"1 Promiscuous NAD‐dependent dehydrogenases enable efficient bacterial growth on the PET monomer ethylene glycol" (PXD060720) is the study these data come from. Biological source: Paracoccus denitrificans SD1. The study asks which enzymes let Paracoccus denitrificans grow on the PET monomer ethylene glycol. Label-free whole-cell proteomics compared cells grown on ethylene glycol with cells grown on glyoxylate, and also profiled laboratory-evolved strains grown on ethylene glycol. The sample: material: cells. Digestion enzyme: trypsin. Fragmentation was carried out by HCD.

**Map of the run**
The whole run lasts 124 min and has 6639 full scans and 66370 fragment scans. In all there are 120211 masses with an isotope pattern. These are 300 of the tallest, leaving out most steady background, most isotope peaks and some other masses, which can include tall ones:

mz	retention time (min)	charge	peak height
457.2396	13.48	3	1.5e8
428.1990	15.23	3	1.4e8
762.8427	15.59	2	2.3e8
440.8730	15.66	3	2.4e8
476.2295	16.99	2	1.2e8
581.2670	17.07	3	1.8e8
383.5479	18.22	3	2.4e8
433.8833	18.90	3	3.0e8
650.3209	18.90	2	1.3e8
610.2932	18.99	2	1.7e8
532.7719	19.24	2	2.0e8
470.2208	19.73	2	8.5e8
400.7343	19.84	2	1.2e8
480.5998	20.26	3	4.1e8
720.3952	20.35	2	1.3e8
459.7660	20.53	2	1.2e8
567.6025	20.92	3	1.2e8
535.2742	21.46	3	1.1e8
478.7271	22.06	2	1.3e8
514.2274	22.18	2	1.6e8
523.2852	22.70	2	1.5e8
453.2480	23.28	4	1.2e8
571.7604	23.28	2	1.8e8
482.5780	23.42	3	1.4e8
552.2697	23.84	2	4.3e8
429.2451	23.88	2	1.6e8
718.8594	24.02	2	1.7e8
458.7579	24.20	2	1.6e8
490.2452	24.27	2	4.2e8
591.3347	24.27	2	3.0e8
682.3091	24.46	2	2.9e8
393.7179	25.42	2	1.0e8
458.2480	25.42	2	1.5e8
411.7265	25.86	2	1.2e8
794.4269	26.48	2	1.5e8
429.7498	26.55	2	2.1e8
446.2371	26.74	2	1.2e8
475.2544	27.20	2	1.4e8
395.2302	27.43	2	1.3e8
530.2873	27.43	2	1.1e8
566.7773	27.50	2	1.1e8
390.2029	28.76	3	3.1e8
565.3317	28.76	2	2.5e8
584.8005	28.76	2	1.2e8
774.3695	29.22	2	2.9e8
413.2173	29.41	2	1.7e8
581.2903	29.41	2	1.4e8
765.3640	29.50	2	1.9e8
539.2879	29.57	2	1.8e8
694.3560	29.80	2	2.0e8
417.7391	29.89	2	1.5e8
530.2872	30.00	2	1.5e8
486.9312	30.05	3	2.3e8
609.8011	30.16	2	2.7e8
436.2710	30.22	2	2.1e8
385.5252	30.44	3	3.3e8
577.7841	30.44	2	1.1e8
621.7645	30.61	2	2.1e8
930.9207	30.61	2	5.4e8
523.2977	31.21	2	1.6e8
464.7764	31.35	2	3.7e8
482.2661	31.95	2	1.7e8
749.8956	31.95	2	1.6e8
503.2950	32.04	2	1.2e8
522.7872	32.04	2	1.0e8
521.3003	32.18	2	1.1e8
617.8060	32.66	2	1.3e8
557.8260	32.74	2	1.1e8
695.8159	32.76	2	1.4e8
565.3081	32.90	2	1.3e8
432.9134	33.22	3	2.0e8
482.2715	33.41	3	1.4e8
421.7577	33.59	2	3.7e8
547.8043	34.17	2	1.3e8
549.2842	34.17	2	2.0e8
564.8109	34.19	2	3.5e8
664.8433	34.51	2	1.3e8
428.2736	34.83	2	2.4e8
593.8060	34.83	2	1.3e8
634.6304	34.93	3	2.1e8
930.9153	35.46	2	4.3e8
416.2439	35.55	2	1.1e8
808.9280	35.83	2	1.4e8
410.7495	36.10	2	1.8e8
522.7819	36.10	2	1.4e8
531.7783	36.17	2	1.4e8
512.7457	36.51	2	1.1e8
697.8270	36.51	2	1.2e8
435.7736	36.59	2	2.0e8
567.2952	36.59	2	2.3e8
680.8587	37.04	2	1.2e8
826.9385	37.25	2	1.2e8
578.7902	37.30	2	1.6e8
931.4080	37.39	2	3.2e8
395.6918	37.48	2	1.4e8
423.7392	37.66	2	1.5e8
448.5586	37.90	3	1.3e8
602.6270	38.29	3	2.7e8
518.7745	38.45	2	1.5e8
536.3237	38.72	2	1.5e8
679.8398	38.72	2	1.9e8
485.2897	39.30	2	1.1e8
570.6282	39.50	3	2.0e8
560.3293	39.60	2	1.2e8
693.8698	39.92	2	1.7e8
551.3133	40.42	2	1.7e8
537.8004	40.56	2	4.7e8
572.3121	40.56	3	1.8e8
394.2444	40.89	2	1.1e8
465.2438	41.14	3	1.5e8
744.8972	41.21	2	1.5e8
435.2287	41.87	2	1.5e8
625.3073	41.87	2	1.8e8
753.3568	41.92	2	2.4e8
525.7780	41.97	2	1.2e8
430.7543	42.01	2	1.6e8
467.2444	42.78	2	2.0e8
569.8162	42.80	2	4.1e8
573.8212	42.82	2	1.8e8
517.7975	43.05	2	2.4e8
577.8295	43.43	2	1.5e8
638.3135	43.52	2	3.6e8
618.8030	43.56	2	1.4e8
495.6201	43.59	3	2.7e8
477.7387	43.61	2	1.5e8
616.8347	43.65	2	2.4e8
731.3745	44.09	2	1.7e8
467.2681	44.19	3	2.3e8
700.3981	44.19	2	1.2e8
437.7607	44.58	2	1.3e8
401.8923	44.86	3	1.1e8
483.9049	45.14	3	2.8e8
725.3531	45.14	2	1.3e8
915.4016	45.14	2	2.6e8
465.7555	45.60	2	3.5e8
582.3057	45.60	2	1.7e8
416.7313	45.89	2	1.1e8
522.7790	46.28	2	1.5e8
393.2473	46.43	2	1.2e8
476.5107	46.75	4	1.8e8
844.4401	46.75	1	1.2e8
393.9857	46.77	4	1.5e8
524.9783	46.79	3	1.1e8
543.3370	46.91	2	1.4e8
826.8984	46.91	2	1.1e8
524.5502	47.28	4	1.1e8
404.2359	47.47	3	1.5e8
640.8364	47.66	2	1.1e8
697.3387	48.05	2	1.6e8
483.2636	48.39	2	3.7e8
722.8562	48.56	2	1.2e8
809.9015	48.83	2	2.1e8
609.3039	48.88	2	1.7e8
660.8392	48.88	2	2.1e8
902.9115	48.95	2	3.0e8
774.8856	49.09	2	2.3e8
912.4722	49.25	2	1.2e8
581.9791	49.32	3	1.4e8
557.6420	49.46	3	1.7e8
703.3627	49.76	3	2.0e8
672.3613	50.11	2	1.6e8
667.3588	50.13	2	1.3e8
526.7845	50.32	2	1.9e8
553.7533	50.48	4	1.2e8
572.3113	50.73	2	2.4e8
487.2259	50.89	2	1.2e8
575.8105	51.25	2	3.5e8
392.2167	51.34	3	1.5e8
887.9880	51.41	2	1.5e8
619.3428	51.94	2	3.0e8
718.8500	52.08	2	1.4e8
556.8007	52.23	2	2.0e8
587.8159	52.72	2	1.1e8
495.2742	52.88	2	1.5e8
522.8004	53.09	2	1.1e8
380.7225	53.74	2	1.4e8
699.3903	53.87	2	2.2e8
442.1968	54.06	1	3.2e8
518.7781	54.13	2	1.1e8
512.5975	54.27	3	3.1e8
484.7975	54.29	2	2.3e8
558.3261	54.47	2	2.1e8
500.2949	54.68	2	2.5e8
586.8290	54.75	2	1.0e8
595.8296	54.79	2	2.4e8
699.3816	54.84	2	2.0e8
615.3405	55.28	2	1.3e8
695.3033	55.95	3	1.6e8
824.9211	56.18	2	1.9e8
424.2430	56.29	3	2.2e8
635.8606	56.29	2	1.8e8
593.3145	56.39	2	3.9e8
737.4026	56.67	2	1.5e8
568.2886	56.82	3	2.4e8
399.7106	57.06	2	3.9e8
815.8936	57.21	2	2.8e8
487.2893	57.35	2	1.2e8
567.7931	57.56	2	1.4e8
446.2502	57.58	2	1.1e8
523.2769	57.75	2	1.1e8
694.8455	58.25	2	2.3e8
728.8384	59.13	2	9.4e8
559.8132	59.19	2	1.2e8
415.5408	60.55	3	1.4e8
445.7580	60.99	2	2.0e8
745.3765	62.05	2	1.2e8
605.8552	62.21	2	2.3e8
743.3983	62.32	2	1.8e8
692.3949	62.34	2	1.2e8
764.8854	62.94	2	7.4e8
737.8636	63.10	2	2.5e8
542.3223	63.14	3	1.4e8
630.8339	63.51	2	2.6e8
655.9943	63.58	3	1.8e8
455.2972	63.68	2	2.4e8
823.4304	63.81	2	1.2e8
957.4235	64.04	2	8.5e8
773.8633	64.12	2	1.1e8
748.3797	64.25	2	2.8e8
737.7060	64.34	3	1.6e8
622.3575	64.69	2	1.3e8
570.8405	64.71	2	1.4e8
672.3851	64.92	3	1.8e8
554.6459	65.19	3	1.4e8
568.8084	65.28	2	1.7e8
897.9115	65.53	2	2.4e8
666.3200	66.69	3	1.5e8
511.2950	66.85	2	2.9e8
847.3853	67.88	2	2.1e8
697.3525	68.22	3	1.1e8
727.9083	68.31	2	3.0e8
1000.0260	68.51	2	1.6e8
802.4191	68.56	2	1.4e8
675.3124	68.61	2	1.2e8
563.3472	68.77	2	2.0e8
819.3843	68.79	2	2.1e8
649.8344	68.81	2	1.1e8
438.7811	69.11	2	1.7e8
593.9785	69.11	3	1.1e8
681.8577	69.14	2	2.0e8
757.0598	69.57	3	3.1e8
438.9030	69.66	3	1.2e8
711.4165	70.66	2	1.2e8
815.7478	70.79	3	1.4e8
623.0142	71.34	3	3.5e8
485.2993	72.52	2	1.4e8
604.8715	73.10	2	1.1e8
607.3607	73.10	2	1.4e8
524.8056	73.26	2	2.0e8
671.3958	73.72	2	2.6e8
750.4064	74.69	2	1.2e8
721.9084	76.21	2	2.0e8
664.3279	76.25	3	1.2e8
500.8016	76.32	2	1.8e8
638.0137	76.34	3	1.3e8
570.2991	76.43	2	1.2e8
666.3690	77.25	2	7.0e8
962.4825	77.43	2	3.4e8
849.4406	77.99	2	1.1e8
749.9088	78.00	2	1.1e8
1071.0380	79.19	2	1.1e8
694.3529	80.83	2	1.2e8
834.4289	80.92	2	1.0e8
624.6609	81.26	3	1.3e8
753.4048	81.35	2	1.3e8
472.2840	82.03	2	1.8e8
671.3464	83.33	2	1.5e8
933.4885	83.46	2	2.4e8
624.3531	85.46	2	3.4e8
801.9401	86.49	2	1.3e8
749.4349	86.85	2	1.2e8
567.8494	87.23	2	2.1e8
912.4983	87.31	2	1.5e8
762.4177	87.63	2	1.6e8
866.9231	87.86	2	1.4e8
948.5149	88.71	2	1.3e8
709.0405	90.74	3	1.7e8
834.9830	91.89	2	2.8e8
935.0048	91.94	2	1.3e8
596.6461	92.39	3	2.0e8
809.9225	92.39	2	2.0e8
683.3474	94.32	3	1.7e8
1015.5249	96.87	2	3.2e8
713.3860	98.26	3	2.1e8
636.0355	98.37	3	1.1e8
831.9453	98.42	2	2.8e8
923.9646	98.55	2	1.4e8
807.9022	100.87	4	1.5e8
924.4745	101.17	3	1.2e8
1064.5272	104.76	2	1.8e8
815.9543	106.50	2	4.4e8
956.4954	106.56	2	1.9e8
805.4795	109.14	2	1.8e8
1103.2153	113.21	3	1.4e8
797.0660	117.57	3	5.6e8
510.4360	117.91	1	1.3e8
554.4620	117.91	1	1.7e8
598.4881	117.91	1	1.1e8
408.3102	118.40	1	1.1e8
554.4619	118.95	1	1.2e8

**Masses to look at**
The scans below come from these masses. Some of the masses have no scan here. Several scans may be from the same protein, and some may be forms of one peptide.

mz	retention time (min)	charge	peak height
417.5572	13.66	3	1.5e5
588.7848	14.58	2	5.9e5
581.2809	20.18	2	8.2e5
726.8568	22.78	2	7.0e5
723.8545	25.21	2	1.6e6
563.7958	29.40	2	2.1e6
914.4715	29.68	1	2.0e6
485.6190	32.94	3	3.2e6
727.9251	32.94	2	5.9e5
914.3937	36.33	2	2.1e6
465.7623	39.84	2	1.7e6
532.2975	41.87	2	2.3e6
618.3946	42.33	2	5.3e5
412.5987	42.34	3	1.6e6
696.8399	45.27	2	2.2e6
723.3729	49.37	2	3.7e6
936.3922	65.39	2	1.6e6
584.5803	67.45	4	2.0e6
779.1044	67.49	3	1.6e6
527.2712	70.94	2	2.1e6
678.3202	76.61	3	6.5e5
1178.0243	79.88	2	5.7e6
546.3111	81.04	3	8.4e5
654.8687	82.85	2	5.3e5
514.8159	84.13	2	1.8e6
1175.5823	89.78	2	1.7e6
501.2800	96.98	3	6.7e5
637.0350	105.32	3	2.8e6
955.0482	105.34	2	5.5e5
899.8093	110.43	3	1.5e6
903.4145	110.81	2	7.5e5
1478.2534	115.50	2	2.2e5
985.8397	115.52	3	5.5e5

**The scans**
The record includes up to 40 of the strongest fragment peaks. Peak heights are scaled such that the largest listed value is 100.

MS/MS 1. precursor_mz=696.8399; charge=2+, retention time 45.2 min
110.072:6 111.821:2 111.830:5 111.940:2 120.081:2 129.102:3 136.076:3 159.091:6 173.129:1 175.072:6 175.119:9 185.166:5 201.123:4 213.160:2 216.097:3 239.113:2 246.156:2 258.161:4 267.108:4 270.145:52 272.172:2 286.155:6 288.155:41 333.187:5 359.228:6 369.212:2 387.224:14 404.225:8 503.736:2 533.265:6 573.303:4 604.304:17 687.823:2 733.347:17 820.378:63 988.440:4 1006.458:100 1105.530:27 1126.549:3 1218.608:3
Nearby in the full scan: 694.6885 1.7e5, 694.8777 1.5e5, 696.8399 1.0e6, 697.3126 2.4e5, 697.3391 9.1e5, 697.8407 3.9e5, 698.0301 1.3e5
Rank 1: SSIVWSEAEASAR
How sure: 0.99
Peak identities: y1 +R 175.119 | y2 +A 246.156 | y3 +S 333.187 | y4 +A 404.225 | y5 +E 533.265 | y6 +A 604.304 | y7 +E 733.347 | y8 +S 820.378 | y9 +W 1006.458 | y9(2+) 503.736 | y10 +V 1105.530 | y11 +I 1218.608 | b2 +SS 175.072 | b3 +I 288.155 | b4 +V 387.224 | b5 +W 573.303 | y9-H2O 988.440 | b3-H2O 270.145 | b4-H2O 369.212 | a4 359.228 | int SI-CO 173.129 | int IV-CO 185.166 | int SI 201.123 | int IV 213.160 | int VW-CO 258.161 | int VW 286.155 | immonium W 159.091

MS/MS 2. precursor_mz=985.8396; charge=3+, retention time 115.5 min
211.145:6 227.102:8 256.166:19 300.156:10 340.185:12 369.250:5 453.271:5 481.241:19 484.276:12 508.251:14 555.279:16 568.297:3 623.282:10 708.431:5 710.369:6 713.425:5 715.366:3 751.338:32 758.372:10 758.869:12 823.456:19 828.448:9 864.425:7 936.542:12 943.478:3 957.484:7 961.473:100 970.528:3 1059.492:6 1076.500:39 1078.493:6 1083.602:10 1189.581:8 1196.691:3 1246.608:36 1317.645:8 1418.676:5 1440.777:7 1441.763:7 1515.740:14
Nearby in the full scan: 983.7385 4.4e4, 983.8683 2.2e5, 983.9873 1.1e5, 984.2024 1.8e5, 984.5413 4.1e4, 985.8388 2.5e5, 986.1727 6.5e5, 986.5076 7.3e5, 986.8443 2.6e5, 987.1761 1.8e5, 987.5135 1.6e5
Rank 1: ALALDPEILFLDEPTAGLDPIGADAFDR
How sure: 0.99
Peak identities: y4 508.251 | y5 +D 623.282 | y7 +GA 751.338 | y8 +I 864.425 | y9 +P 961.473 | y9(2+) 481.241 | y10 +D 1076.500 | y11 +L 1189.581 | y12 +G 1246.608 | y13 +A 1317.645 | y14 +T 1418.676 | y15 +P 1515.740 | y15(2+) 758.372 | b3 +ALA 256.166 | b4 +L 369.250 | b5 +D 484.276 | b7 +PE 710.369 | b8 +I 823.456 | b9 +L 936.542 | b10 +F 1083.602 | b11 +L 1196.691 | b13 +DE 1440.777 | int PI 211.145 | int PE 227.102 | int ALD 300.156 | int PEI 340.185 | int PEIL 453.271 | int PTAGLD 555.279 | int PEILFL 713.425 | y15(2+) M+1 758.869

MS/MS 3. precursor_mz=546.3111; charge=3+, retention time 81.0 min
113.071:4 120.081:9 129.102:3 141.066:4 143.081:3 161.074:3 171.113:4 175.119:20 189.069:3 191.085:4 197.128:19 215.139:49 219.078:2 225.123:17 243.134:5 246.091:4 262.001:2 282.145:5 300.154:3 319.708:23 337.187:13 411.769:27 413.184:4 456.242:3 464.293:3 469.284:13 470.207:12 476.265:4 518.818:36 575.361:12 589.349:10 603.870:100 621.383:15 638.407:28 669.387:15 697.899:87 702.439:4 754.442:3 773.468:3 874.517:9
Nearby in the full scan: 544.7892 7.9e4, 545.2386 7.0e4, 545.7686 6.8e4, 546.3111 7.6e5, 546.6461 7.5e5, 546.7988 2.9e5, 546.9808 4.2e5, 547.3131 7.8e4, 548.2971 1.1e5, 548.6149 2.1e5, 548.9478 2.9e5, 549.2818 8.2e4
Rank 1: ELGMGLVDAIPPLRR
How sure: 0.99
Peak identities: y1 +R 175.119 | y5 638.407 | y5(2+) 319.708 | y7(2+) +AI 411.769 | y8(2+) +D 469.284 | y9(2+) +V 518.818 | y10(2+) +L 575.361 | y11(2+) +G 603.870 | y12(2+) +M 669.387 | y13(2+) +G 697.899 | y14(2+) +L 754.442 | b2 +EL 243.134 | b3 +G 300.154 | y5-NH3 621.383 | b2-H2O 225.123 | b3-H2O 282.145 | b4-H2O 413.184 | b5-H2O 470.207 | a2 215.139 | int GM-CO 161.074 | int LG 171.113 | int GM 189.069 | int GMG 246.091
Probably mixed in: SMTALIGLMR, charge 2, m/z 546.80; its peaks: b2 219.078 | y4 476.265 | y5 589.349 | y7 773.468 | y8 874.517

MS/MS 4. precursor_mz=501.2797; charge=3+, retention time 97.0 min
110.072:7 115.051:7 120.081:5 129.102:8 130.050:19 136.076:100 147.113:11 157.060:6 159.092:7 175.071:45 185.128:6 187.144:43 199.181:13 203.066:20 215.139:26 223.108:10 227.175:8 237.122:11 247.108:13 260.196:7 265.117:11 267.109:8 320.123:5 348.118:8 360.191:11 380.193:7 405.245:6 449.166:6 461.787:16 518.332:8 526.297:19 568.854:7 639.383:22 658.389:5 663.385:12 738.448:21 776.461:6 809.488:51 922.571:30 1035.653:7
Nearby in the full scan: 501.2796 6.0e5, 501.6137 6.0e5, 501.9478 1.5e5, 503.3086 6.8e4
Rank 1: DSYTLLAVLHELK
How sure: 0.99
Peak identities: y1 +K 147.113 | y2 +L 260.196 | y4 +HE 526.297 | y5 +L 639.383 | y6 +V 738.448 | y7 +A 809.488 | y7(2+) 405.245 | y8 +L 922.571 | y8(2+) 461.787 | y9 +L 1035.653 | y9(2+) 518.332 | y10(2+) +T 568.854 | b2 +DS 203.066 | y1-H2O 129.102 | b3-H2O 348.118 | b4-H2O 449.166 | a2 175.071 | int LA 185.128 | int TL-CO 187.144 | int LL-CO 199.181 | int TL 215.139 | int LL 227.175 | int YT-CO 237.122 | int YT-H2O 247.108 | int YT 265.117 | int HE 267.109 | int LHE 380.193 | immonium H 110.072 | immonium Y 136.076

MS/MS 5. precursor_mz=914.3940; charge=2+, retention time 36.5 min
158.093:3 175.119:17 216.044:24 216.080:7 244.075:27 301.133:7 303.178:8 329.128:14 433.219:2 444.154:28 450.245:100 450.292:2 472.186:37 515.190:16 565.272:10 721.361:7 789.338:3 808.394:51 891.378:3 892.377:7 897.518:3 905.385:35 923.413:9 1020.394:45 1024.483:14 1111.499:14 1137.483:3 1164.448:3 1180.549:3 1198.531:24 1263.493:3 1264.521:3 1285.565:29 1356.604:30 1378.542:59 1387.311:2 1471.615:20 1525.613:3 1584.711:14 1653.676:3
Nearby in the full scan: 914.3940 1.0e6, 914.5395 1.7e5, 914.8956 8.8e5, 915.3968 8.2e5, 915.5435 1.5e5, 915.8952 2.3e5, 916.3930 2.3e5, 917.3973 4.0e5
Rank 1: none found

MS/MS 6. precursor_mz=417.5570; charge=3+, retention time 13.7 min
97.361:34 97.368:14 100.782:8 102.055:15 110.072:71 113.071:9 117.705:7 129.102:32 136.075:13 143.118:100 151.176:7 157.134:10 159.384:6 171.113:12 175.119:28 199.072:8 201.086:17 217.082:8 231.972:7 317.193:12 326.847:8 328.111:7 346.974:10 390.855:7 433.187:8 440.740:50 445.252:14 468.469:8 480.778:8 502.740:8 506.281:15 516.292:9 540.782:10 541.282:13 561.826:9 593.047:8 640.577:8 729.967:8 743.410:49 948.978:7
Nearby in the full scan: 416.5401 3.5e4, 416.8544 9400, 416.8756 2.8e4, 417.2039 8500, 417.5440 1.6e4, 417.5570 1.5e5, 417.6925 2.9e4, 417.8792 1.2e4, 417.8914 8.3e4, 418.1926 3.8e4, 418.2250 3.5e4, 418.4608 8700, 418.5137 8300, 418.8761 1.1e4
Rank 1: AVAEHGGIAQAAR
How sure: 0.99
Peak identities: y1 +R 175.119 | y3 +AA 317.193 | y4 +Q 445.252 | y5 +A 516.292 | y8 +GGI 743.410 | y9(2+) +H 440.740 | y11(2+) +AE 540.782 | b2 +AV 171.113 | a2 143.118 | int AE 201.086 | immonium E 102.055 | immonium H 110.072 | y11(2+) M+1 541.282

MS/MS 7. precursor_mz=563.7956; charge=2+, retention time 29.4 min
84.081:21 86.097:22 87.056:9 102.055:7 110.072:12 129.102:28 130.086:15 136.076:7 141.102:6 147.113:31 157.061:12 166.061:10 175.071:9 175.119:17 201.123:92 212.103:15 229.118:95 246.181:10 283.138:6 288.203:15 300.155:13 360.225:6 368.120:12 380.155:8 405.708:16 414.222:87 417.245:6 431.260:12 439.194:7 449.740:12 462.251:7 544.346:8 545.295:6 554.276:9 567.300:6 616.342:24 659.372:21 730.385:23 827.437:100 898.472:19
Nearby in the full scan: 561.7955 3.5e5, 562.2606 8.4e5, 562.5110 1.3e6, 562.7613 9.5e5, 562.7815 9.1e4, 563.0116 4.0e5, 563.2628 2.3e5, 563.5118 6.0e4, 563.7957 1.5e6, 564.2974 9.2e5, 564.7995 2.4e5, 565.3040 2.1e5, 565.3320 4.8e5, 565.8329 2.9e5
Rank 1: DLAPNAQEIR
How sure: 0.99
Peak identities: y1 +R 175.119 | y2 +I 288.203 | y3 +E 417.245 | y5 +AQ 616.342 | y6 +N 730.385 | y7 +P 827.437 | y7(2+) 414.222 | y8 +A 898.472 | y8(2+) 449.740 | b2 +DL 229.118 | b3 +A 300.155 | y7-NH3(2+) 405.708 | a2 201.123 | int PN 212.103 | int APN 283.138 | immonium L/I 86.097 | immonium N 87.056 | immonium E 102.055

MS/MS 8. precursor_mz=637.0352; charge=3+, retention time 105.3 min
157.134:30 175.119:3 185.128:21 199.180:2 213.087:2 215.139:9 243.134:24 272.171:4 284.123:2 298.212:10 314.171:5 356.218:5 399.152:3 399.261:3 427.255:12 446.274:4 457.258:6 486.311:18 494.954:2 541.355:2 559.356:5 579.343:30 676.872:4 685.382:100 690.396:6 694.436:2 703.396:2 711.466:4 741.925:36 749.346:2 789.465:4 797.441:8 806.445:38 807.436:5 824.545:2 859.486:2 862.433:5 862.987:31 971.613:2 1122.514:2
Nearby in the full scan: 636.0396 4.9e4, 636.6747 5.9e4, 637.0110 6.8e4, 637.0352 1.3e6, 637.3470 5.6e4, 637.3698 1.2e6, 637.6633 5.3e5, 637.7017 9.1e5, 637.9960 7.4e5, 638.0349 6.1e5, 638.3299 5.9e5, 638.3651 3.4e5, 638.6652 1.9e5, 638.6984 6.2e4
Rank 1: AIIELPDADFLAVLRPR
How sure: 0.99
Peak identities: y1 +R 175.119 | y2 +P 272.171 | y4 +LR 541.355 | y6 +AV 711.466 | y7 +L 824.545 | y8 +F 971.613 | y8(2+) 486.311 | y10(2+) +AD 579.343 | y12(2+) +PD 685.382 | y13(2+) +L 741.925 | y14(2+) +E 806.445 | y15(2+) +I 862.987 | b2 +AI 185.128 | b3 +I 298.212 | b4 +E 427.255 | y6-NH3 694.436 | y12-NH3(2+) 676.872 | y14-H2O(2+) 797.441 | b16-NH3(2+) 859.486 | a2 157.134 | a4 399.261 | int PD 213.087 | int IE-CO 215.139 | int IE 243.134 | int PDA 284.123 | int IIE 356.218 | int PDAD 399.152
Probably mixed in: AAEKYDAIMEVMLASLR, charge 3, m/z 637.66; its peaks: y4 446.274 | y5 559.356 | y6 690.396 | b7 749.346 | y7 789.465 | b8 862.433 | b10 1122.514

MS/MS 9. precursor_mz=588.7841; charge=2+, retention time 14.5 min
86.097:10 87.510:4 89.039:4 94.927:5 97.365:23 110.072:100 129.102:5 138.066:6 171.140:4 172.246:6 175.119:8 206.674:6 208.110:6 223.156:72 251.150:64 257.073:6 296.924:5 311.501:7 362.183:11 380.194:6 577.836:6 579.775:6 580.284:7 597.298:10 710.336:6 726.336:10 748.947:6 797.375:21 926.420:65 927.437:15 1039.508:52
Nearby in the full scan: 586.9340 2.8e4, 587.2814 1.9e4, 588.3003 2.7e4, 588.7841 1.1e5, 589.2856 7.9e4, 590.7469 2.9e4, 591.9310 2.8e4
Rank 1: HLEAEGTTYR
How sure: 0.99
Peak identities: y1 +R 175.119 | y5 597.298 | y6 +E 726.336 | y7 +A 797.375 | y8 +E 926.420 | y9 +L 1039.508 | b2 +HL 251.150 | b3 +E 380.194 | b3-H2O 362.183 | a2 223.156 | precursor-H2O(2+) 579.775 | immonium L/I 86.097 | immonium H 110.072

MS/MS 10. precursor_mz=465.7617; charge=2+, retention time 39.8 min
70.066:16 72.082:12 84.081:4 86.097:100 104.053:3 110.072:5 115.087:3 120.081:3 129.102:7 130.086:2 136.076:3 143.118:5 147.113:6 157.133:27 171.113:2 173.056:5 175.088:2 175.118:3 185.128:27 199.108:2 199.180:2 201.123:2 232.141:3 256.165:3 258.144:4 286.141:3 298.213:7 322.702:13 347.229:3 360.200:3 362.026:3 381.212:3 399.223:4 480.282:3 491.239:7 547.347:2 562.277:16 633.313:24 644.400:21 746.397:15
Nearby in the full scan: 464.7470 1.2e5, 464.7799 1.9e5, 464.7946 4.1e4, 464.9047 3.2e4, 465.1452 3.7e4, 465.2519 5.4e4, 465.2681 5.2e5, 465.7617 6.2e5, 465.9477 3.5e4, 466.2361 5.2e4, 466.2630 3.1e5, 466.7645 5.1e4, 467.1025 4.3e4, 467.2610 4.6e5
Rank 1: ALLAAMQGR
How sure: 0.99
Peak identities: y1 +R 175.118 | y2 +G 232.141 | y3 +Q 360.200 | y4 +M 491.239 | y5 +A 562.277 | y6 +A 633.313 | y7 +L 746.397 | b2 +AL 185.128 | b3 +L 298.213 | a2 157.133 | int LAA 256.165 | immonium L/I 86.097 | immonium M 104.053

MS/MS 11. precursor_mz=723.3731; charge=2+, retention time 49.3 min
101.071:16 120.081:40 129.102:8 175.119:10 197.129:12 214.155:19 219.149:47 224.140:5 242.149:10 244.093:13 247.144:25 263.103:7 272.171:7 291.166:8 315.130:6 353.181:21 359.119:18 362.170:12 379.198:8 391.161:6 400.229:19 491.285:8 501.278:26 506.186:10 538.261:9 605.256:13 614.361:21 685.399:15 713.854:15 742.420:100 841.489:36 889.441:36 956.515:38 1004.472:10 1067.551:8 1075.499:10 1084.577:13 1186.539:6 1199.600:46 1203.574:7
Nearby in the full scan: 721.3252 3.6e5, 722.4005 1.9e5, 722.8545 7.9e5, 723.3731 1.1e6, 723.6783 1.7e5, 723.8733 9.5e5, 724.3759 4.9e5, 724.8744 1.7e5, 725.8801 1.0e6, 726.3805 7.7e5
Rank 1: VFDQDVGALTGPAR
How sure: 0.99
Peak identities: y1 +R 175.119 | y4 +GPA 400.229 | y5 +T 501.278 | y6 +L 614.361 | y7 +A 685.399 | y8 +G 742.420 | y9 +V 841.489 | y10 +D 956.515 | y11 +Q 1084.577 | y12 +D 1199.600 | b2 +VF 247.144 | b3 +D 362.170 | b5 +QD 605.256 | y11-NH3 1067.551 | a2 219.149 | int DQ 244.093 | int FD 263.103 | int DQD 359.119 | int FDQ 391.161 | int FDQD 506.186 | immonium Q 101.071 | immonium F 120.081
Probably mixed in: QLQADPWDTVGSK, charge 2, m/z 722.85; its peaks: b2 242.149 | y3 291.166 | y5 491.285 | y8 889.441 | y9 1004.472 | y10 1075.499

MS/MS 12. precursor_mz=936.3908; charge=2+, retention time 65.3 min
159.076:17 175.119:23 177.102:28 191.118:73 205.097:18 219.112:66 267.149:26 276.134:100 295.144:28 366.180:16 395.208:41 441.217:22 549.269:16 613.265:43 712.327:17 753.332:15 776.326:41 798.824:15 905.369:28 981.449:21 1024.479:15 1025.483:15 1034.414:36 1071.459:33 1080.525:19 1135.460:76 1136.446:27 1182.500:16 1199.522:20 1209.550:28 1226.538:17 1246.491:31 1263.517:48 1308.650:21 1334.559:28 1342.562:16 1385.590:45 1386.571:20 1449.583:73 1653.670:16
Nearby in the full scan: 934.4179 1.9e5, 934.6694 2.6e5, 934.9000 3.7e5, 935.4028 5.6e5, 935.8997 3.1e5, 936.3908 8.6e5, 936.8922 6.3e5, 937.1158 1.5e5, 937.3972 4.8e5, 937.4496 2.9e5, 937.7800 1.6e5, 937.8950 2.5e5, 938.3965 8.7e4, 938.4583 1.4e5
Rank 1: none found

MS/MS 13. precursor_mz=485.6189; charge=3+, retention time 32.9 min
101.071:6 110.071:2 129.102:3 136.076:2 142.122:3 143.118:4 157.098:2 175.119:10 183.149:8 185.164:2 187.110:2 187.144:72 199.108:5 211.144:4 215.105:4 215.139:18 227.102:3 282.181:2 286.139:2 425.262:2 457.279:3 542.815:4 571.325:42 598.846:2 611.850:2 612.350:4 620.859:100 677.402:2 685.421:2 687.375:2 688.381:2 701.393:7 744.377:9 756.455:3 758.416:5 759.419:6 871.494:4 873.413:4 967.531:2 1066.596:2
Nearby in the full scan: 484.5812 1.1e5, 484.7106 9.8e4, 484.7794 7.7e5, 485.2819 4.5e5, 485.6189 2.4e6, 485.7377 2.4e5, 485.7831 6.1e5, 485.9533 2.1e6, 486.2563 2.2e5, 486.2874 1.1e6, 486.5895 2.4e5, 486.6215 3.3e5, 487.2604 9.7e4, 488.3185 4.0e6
Rank 1: TIVGLNRPTAGTVR
How sure: 0.90
Peak identities: y1 +R 175.119 | y7 701.393 | y10(2+) +LNR 542.815 | y11(2+) +G 571.325 | y12(2+) +V 620.859 | y13(2+) +I 677.402 | b2 +TI 215.139 | y12-H2O(2+) 611.850 | y12-NH3(2+) 612.350 | a2 187.144 | int VG-CO 129.102 | int VG 157.098 | int PT 199.108

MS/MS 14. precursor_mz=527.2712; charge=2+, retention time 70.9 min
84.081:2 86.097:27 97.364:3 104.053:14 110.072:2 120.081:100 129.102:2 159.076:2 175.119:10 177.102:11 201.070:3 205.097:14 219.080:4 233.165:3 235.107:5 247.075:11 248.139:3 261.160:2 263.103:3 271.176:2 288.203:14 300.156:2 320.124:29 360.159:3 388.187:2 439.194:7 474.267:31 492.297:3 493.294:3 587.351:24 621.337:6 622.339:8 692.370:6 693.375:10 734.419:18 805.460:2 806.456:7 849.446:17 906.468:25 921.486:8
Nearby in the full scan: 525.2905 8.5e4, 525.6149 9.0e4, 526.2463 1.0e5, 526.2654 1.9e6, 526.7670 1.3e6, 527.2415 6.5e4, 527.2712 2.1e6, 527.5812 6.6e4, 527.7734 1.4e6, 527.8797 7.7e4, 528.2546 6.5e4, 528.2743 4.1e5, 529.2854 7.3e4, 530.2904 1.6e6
Rank 1: FGDFLGEIR
How sure: 0.99
Peak identities: y1 +R 175.119 | y2 +I 288.203 | y4 +GE 474.267 | y5 +L 587.351 | y6 +F 734.419 | y7 +D 849.446 | y8 +G 906.468 | b2 +FG 205.097 | b3 +D 320.124 | y2-NH3 271.176 | a2 177.102 | int FL-CO 233.165 | int DF-CO 235.107 | int FL 261.160 | int DF 263.103 | int LGE 300.156 | immonium L/I 86.097 | immonium F 120.081
Probably mixed in: MDLAEAVFR, charge 2, m/z 526.26; its peaks: b2 247.075 | b3 360.159 | y5 621.337 | y6 692.370 | y7 805.460

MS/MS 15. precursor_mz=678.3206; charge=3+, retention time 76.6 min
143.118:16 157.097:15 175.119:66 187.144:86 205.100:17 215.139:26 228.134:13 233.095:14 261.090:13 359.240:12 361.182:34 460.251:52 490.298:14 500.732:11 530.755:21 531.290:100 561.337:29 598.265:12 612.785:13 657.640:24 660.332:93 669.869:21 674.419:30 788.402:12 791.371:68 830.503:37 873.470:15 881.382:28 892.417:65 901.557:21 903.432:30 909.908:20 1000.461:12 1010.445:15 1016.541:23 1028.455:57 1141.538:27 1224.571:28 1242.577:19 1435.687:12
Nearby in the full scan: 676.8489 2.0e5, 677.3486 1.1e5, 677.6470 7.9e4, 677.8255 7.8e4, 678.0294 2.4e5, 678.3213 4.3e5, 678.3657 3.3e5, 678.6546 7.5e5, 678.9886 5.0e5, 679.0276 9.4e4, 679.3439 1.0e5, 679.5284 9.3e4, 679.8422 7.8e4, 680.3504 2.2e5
Rank 1: TLMDHPGEFLTMEAVADR
How sure: 0.99
Peak identities: y1 +R 175.119 | y3 +AD 361.182 | y4 +V 460.251 | y5 +A 531.290 | y6 +E 660.332 | y7 +M 791.371 | y8 +T 892.417 | y13 1435.687 | y16(2+) +MDH 909.908 | b2 +TL 215.139 | b5 +MDH 598.265 | b8 +PGE 881.382 | b9 +F 1028.455 | b10 +L 1141.538 | b11 +T 1242.577 | b9-H2O 1010.445 | b11-H2O 1224.571 | b11-H2O(2+) 612.785 | a2 187.144 | a9 1000.461 | int TM-CO 205.100 | int TM 233.095 | int ME 261.090

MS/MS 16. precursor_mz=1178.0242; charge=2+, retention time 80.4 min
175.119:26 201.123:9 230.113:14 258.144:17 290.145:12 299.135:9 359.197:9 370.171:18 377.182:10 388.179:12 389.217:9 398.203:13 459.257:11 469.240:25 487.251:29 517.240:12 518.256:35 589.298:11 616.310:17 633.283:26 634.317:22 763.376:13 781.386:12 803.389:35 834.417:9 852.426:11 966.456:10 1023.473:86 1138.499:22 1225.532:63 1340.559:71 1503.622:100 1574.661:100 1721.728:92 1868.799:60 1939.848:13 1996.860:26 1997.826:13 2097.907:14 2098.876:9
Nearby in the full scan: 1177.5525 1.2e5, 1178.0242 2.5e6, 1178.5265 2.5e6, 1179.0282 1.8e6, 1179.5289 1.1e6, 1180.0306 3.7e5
Rank 1: no peptide assigned

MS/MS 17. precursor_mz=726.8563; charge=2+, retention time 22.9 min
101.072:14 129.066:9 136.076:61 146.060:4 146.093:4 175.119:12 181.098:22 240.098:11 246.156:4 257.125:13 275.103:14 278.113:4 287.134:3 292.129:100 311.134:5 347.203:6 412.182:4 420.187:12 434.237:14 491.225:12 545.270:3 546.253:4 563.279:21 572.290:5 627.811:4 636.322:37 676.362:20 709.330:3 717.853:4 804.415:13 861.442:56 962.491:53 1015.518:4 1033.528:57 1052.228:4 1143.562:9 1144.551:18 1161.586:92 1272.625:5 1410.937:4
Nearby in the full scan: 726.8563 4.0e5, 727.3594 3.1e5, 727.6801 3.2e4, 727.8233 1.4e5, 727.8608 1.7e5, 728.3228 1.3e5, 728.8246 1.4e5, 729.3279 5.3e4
Rank 1: no confident match

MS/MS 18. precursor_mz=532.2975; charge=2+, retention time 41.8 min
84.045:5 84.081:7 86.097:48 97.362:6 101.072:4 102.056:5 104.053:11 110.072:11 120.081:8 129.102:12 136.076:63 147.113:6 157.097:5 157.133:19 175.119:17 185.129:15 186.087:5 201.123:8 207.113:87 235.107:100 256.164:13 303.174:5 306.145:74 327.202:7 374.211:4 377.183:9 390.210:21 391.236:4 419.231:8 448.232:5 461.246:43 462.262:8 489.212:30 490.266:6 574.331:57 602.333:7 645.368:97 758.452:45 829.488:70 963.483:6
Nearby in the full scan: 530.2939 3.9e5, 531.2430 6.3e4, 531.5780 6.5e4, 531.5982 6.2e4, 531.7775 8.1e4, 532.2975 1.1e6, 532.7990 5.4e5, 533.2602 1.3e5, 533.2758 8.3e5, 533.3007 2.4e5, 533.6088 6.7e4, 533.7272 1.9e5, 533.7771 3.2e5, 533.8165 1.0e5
Rank 1: AYALALASQR
How sure: 0.99
Peak identities: y1 +R 175.119 | y2 +Q 303.174 | y3 +S 390.210 | y4 +A 461.246 | y5 +L 574.331 | y6 +A 645.368 | y7 +L 758.452 | y8 +A 829.488 | b2 +AY 235.107 | b3 +A 306.145 | b4 +L 419.231 | b5 +A 490.266 | a2 207.113 | a4 391.236 | int AL-CO 157.133 | int AL 185.129 | int ALA 256.164 | immonium Q-NH3 84.045 | immonium L/I 86.097 | immonium Q 101.072 | immonium Y 136.076

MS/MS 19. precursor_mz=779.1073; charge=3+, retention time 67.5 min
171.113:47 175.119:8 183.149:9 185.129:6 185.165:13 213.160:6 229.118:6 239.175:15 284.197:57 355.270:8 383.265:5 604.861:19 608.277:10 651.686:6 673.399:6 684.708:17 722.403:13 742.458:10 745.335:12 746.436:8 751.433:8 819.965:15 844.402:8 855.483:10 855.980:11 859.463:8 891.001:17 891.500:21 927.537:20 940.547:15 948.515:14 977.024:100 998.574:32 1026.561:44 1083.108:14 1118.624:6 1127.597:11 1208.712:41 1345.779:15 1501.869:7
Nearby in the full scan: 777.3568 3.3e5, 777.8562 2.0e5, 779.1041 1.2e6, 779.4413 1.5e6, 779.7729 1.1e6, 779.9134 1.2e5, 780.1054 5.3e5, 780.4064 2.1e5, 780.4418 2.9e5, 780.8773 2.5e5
Rank 1: VALVGDAAHGVHPIAGQGLNLGLR
How sure: 0.99
Peak identities: y1 +R 175.119 | y7 742.458 | y9 +GQ 927.537 | y10 +A 998.574 | y12 +PI 1208.712 | y12(2+) 604.861 | y13 +H 1345.779 | y15 +GV 1501.869 | y15(2+) 751.433 | y16(2+) +H 819.965 | y17(2+) +A 855.483 | y18(2+) +A 891.001 | y19(2+) +D 948.515 | y20(2+) +G 977.024 | y21(2+) +V 1026.561 | y21(3+) 684.708 | y22(2+) +L 1083.108 | y22(3+) 722.403 | y23(2+) +A 1118.624 | b2 +VA 171.113 | b3 +L 284.197 | b4 +V 383.265 | b12 1127.597 | a4 355.270 | int AL 185.129 | int LV-CO 185.165 | int LV 213.160 | y17(2+) M+1 855.980 | y18(2+) M+1 891.500

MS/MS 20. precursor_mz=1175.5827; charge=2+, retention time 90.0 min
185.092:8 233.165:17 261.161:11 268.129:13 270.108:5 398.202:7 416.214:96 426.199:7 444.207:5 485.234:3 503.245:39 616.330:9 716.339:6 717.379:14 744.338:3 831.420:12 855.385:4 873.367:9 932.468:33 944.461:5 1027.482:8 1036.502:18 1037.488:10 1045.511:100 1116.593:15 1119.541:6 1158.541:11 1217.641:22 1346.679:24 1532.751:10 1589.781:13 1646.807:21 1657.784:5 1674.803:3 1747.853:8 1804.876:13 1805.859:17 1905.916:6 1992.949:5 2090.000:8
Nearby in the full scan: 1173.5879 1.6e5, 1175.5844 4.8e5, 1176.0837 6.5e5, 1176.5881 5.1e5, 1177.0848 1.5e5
Rank 1: not identified

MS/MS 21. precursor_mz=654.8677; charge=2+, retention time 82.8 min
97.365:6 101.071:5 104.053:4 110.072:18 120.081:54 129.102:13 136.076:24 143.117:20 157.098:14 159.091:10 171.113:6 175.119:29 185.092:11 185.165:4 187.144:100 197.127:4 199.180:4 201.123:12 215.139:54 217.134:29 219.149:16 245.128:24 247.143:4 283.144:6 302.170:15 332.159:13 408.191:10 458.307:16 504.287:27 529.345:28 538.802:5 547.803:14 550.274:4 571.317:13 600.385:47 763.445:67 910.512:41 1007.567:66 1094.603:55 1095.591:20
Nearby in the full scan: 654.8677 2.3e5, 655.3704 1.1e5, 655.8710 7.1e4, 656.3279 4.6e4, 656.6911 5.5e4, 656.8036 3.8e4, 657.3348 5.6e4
Rank 1: TLSPFYAAGLIR
How sure: 0.99
Peak identities: y1 +R 175.119 | y4 +GLI 458.307 | y5 +A 529.345 | y6 +A 600.385 | y7 +Y 763.445 | y8 +F 910.512 | y9 +P 1007.567 | y9(2+) 504.287 | y10 +S 1094.603 | y10(2+) 547.803 | b2 +TL 215.139 | b3 +S 302.170 | y10-H2O(2+) 538.802 | b2-H2O 197.127 | a2 187.144 | int GL-CO 143.117 | int SP-CO 157.098 | int GL 171.113 | int SP 185.092 | int LS 201.123 | int PF-CO 217.134 | int PF 245.128 | int SPF 332.159 | int PFY 408.191 | immonium F 120.081 | immonium Y 136.076

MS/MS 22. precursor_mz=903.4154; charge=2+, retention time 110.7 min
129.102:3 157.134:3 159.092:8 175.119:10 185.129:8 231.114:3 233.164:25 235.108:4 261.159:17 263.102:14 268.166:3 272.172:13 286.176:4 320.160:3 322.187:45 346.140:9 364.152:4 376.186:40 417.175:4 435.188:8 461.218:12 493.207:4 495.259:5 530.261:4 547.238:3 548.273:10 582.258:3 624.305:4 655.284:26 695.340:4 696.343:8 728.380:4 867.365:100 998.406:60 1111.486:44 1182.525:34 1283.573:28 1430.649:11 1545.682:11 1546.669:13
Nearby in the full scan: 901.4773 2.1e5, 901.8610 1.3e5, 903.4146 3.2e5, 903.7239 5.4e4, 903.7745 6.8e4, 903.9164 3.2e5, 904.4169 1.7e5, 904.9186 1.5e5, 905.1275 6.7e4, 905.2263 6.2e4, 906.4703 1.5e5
Rank 1: LFDFTALMPDMSDFR
How sure: 0.99
Peak identities: y1 +R 175.119 | y2 +F 322.187 | y5 +MSD 655.284 | y7 +PD 867.365 | y8 +M 998.406 | y9 +L 1111.486 | y10 +A 1182.525 | y11 +T 1283.573 | y12 +F 1430.649 | y13 +D 1545.682 | b2 +LF 261.159 | b3 +D 376.186 | b5 +FT 624.305 | b6 +A 695.340 | y9-H2O(2+) 547.238 | a2 233.164 | int AL-CO 157.134 | int AL 185.129 | int FD-CO 235.108 | int FD 263.102 | int TAL-H2O 268.166 | int TAL 286.176 | int FTA 320.160 | int DFT-H2O 346.140 | int DFT 364.152 | int DFTA 435.188

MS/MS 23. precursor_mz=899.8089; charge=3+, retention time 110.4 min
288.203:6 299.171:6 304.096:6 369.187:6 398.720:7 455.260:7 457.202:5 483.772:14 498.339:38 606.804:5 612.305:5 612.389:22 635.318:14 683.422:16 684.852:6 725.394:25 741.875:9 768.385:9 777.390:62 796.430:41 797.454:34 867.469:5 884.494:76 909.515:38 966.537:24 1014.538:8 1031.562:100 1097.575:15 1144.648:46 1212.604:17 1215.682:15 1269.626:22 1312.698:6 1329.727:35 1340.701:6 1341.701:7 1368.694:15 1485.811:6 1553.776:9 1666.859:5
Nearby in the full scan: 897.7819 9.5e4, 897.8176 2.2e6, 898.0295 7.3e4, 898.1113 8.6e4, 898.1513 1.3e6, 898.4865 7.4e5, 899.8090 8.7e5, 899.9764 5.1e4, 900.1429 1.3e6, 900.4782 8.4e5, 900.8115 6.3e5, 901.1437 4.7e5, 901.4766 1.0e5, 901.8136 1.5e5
Rank 1: RPDATALALGMDGVNALFSNANPLLR
How sure: 0.99
Peak identities: y2 +LR 288.203 | y4 +PL 498.339 | y6 +AN 683.422 | y8 +SN 884.494 | y9 +F 1031.562 | y10 +L 1144.648 | y11 +A 1215.682 | y12 +N 1329.727 | y14 +GV 1485.811 | b3 +RPD 369.187 | b6 +ATA 612.305 | b7 +L 725.394 | b8 +A 796.430 | b8(2+) 398.720 | b9 +L 909.515 | b9(2+) 455.260 | b10 +G 966.537 | b10(2+) 483.772 | b11 +M 1097.575 | b12 +D 1212.604 | b12(2+) 606.804 | b13 +G 1269.626 | b13(2+) 635.318 | b14 +V 1368.694 | b14(2+) 684.852 | b15(2+) +N 741.875 | b16 +A 1553.776 | b16(2+) 777.390 | b17 +L 1666.859 | y8-NH3 867.469 | y9-NH3 1014.538 | y12-NH3 1312.698 | b16-H2O(2+) 768.385 | a14 1340.701 | int NAL 299.171 | int GMD 304.096 | a14 M+1 1341.701

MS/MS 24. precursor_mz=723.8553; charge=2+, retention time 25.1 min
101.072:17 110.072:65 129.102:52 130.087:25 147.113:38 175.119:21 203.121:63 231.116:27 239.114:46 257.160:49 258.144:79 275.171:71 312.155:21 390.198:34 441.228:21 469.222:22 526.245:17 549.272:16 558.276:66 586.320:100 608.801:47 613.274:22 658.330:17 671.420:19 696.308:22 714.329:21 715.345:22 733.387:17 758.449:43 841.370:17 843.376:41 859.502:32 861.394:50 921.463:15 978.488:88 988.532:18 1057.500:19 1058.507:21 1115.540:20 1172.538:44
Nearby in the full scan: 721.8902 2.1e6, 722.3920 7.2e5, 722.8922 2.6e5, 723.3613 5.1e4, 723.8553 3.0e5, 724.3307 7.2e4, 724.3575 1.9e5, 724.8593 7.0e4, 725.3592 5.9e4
Rank 1: not identified

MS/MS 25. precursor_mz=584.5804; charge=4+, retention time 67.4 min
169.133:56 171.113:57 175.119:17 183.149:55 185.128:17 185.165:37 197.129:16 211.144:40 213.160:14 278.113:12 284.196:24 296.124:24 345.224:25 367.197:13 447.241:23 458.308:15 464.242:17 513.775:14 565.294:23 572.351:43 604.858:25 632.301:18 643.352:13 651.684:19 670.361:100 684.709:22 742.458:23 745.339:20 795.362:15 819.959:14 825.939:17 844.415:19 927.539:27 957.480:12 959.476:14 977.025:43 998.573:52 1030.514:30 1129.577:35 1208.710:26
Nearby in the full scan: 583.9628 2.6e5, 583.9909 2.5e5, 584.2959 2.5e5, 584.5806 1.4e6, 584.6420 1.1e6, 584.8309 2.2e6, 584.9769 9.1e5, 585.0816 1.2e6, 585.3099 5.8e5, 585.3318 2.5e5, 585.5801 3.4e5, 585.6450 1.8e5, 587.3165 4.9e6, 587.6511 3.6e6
The same neutral mass as scan 19, in a different charge state and at about the same time. The peaks in common include that scan's y7, y9, y10, y12, y12(2+), y16(2+), y20(2+) and y21(3+).
Rank 1: VALVGDAAHGVHPIAGQGLNLGLR
How sure: 0.99
Peak identities: y1 +R 175.119 | y3 +GL 345.224 | y4 +L 458.308 | y5 +N 572.351 | y7 +GL 742.458 | y9 +GQ 927.539 | y10 +A 998.573 | y12 +PI 1208.710 | y12(2+) 604.858 | y16(2+) 819.959 | y20(2+) 977.025 | y20(3+) 651.684 | y21(3+) +V 684.709 | b2 +VA 171.113 | b3 +L 284.196 | b18(2+) 825.939 | int PI-CO 183.149 | int AL 185.128 | int LV-CO 185.165 | int PI 211.144 | int LV 213.160

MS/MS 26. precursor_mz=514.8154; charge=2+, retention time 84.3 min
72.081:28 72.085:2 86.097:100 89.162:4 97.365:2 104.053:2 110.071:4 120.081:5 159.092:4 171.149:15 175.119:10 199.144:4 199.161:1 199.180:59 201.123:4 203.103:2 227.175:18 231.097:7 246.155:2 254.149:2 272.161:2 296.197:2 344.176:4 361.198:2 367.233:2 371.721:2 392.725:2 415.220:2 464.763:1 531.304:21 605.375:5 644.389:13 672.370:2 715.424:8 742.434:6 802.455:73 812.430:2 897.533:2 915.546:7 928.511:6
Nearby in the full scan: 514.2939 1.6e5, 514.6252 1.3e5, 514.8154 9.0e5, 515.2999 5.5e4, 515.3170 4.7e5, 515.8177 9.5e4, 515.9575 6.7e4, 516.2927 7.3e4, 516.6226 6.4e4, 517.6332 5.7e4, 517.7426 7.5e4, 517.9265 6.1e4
Rank 1: LLSALGLWR
How sure: 0.99
Peak identities: y1 +R 175.119 | y2 +W 361.198 | y4 +GL 531.304 | y5 +L 644.389 | y6 +A 715.424 | y7 +S 802.455 | y8 +L 915.546 | b2 +LL 227.175 | y7-H2O(2+) 392.725 | y8-H2O 897.533 | b3-H2O 296.197 | b4-H2O 367.233 | a2 199.180 | int LS 201.123 | int LSA-H2O 254.149 | int LSA 272.161 | immonium L/I 86.097 | immonium W 159.092

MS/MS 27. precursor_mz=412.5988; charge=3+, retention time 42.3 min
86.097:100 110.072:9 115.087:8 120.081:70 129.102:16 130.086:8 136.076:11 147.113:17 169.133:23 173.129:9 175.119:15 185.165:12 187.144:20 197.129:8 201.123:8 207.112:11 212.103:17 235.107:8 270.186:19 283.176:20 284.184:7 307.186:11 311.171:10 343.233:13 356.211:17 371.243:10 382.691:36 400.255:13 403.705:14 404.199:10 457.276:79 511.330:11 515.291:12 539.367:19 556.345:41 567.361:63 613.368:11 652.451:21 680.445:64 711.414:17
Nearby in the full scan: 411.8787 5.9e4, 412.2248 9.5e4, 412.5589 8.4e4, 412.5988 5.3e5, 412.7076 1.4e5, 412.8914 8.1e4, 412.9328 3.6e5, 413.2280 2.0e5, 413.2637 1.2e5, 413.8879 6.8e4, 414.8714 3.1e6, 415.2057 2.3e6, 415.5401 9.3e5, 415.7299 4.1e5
Rank 1: TIRPVLVGGPVK
How sure: 0.99
Peak identities: y1 +K 147.113 | y3 +PV 343.233 | y4 +G 400.255 | y5 +G 457.276 | y6 +V 556.345 | y10(2+) 511.330 | b3 +TIR 371.243 | b5 +PV 567.361 | b5(2+) 284.184 | b6 +L 680.445 | y1-H2O 129.102 | y1-NH3 130.086 | b2-H2O 197.129 | a2 187.144 | a5 539.367 | a6 652.451 | int GGP 212.103 | int VGGP 311.171 | immonium L/I 86.097

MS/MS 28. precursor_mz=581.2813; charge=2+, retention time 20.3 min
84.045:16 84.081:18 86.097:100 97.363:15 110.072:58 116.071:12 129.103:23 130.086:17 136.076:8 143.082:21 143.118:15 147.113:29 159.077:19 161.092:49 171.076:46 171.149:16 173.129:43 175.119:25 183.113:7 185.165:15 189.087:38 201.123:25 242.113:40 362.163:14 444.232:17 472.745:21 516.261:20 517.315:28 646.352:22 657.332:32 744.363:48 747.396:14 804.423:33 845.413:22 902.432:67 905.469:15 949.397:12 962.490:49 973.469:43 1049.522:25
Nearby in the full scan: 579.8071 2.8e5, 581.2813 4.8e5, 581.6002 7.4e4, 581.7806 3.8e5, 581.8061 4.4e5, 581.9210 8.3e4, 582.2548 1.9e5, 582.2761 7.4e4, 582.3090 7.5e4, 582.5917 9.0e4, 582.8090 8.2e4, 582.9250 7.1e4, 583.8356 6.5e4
Rank 1: TSAGTSGYVYR
How sure: 0.99
Peak identities: y1 +R 175.119 | y5 657.332 | y6 +S 744.363 | y7 +T 845.413 | y8 +G 902.432 | y9 +A 973.469 | b2 +TS 189.087 | b2-H2O 171.076 | b3-H2O 242.113 | a2 161.092 | immonium Y 136.076
Probably mixed in: LSGTGTEGATLR, charge 2, m/z 581.81; its peaks: b2 201.123 | y6 646.352 | y7 747.396 | y8 804.423 | y9 905.469 | y10 962.490 | y11 1049.522

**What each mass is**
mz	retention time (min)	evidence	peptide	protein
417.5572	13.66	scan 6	AVAEHGGIAQAAR	Transcriptional regulator, LysR family (A1B7P3)
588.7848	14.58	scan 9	HLEAEGTTYR	Helix-turn-helix-domain containing protein, AraC type (A1BAP8)
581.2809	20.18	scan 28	TSAGTSGYVYR	Helix-turn-helix-domain containing protein, AraC type (A1BAP8)
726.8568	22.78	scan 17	unlabelled	-
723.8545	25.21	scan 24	unlabelled	-
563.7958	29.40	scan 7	DLAPNAQEIR	2-octaprenyl-3-methyl-6-methoxy-1,4-benzoquinol hydroxylase / 2-octaprenyl-6-methoxyphenol hydroxylase (A1B5G3)
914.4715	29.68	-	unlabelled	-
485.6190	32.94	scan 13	TIVGLNRPTAGTVR	ABC transporter related protein (A1B4G3)
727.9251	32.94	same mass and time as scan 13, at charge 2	TIVGLNRPTAGTVR	ABC transporter related protein (A1B4G3)
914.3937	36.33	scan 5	unlabelled	-
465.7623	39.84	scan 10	ALLAAMQGR	2-octaprenyl-3-methyl-6-methoxy-1,4-benzoquinol hydroxylase / 2-octaprenyl-6-methoxyphenol hydroxylase (A1B5G3)
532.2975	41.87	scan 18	AYALALASQR	2-octaprenyl-3-methyl-6-methoxy-1,4-benzoquinol hydroxylase / 2-octaprenyl-6-methoxyphenol hydroxylase (A1B5G3)
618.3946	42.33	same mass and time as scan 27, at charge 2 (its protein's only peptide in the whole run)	TIRPVLVGGPVK	AI-2E family transporter (A1B895) (rests on one peptide)
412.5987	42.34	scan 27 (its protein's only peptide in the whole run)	TIRPVLVGGPVK	AI-2E family transporter (A1B895) (rests on one peptide)
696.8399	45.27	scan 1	SSIVWSEAEASAR	2-octaprenyl-3-methyl-6-methoxy-1,4-benzoquinol hydroxylase / 2-octaprenyl-6-methoxyphenol hydroxylase (A1B5G3)
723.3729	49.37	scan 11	VFDQDVGALTGPAR	ABC transporter related protein (A1B4G3)
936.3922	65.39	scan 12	unlabelled	-
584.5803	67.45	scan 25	VALVGDAAHGVHPIAGQGLNLGLR	2-octaprenyl-3-methyl-6-methoxy-1,4-benzoquinol hydroxylase / 2-octaprenyl-6-methoxyphenol hydroxylase (A1B5G3)
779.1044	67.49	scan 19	VALVGDAAHGVHPIAGQGLNLGLR	2-octaprenyl-3-methyl-6-methoxy-1,4-benzoquinol hydroxylase / 2-octaprenyl-6-methoxyphenol hydroxylase (A1B5G3)
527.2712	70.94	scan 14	FGDFLGEIR	2-octaprenyl-3-methyl-6-methoxy-1,4-benzoquinol hydroxylase / 2-octaprenyl-6-methoxyphenol hydroxylase (A1B5G3)
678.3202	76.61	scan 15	TLMDHPGEFLTMEAVADR	Helix-turn-helix-domain containing protein, AraC type (A1BAP8)
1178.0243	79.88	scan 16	unlabelled	-
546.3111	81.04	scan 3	ELGMGLVDAIPPLRR	2-octaprenyl-3-methyl-6-methoxy-1,4-benzoquinol hydroxylase / 2-octaprenyl-6-methoxyphenol hydroxylase (A1B5G3)
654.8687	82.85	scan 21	TLSPFYAAGLIR	Transcriptional regulator, LysR family (A1B7P3)
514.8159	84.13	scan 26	LLSALGLWR	2-octaprenyl-3-methyl-6-methoxy-1,4-benzoquinol hydroxylase / 2-octaprenyl-6-methoxyphenol hydroxylase (A1B5G3)
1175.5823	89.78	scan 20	unlabelled	-
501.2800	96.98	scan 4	DSYTLLAVLHELK	ttcA
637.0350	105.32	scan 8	AIIELPDADFLAVLRPR	2-octaprenyl-3-methyl-6-methoxy-1,4-benzoquinol hydroxylase / 2-octaprenyl-6-methoxyphenol hydroxylase (A1B5G3)
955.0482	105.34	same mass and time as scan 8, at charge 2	AIIELPDADFLAVLRPR	2-octaprenyl-3-methyl-6-methoxy-1,4-benzoquinol hydroxylase / 2-octaprenyl-6-methoxyphenol hydroxylase (A1B5G3)
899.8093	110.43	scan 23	RPDATALALGMDGVNALFSNANPLLR	2-octaprenyl-3-methyl-6-methoxy-1,4-benzoquinol hydroxylase / 2-octaprenyl-6-methoxyphenol hydroxylase (A1B5G3)
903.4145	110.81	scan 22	LFDFTALMPDMSDFR	ttcA
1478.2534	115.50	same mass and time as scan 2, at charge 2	ALALDPEILFLDEPTAGLDPIGADAFDR	ABC transporter related protein (A1B4G3)
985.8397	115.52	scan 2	ALALDPEILFLDEPTAGLDPIGADAFDR	ABC transporter related protein (A1B4G3)

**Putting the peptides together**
- Scans 1, 3, 7, 8, 10, 14, 18, 19, 23, 25 and 26: 10 peptides of 2-octaprenyl-3-methyl-6-methoxy-1,4-benzoquinol hydroxylase / 2-octaprenyl-6-methoxyphenol hydroxylase (Pden_2670, A1B5G3). These scans cover residues 62-90, 132-140, 236-274, 297-320, 353-378 and 382-396 of its 419 residues.
- Scans 2, 11 and 13: 3 peptides of ABC transporter related protein (Pden_2316, A1B4G3). These scans cover residues 50-77 and 156-183 of its 258 residues.
- Scans 4 and 22: 2 peptides of tRNA-cytidine(32) 2-sulfurtransferase (ttcA, A1B0E2). These scans cover residues 65-77 and 273-287 of its 297 residues.
- Scans 6 and 21: 2 peptides of Transcriptional regulator, LysR family (Pden_3466, A1B7P3). These scans cover residues 14-26 and 104-115 of its 306 residues.
- Scans 9, 15 and 28: 3 peptides of Helix-turn-helix-domain containing protein, AraC type (Pden_4528, A1BAP8). These scans cover residues 243-271 and 282-291 of its 345 residues.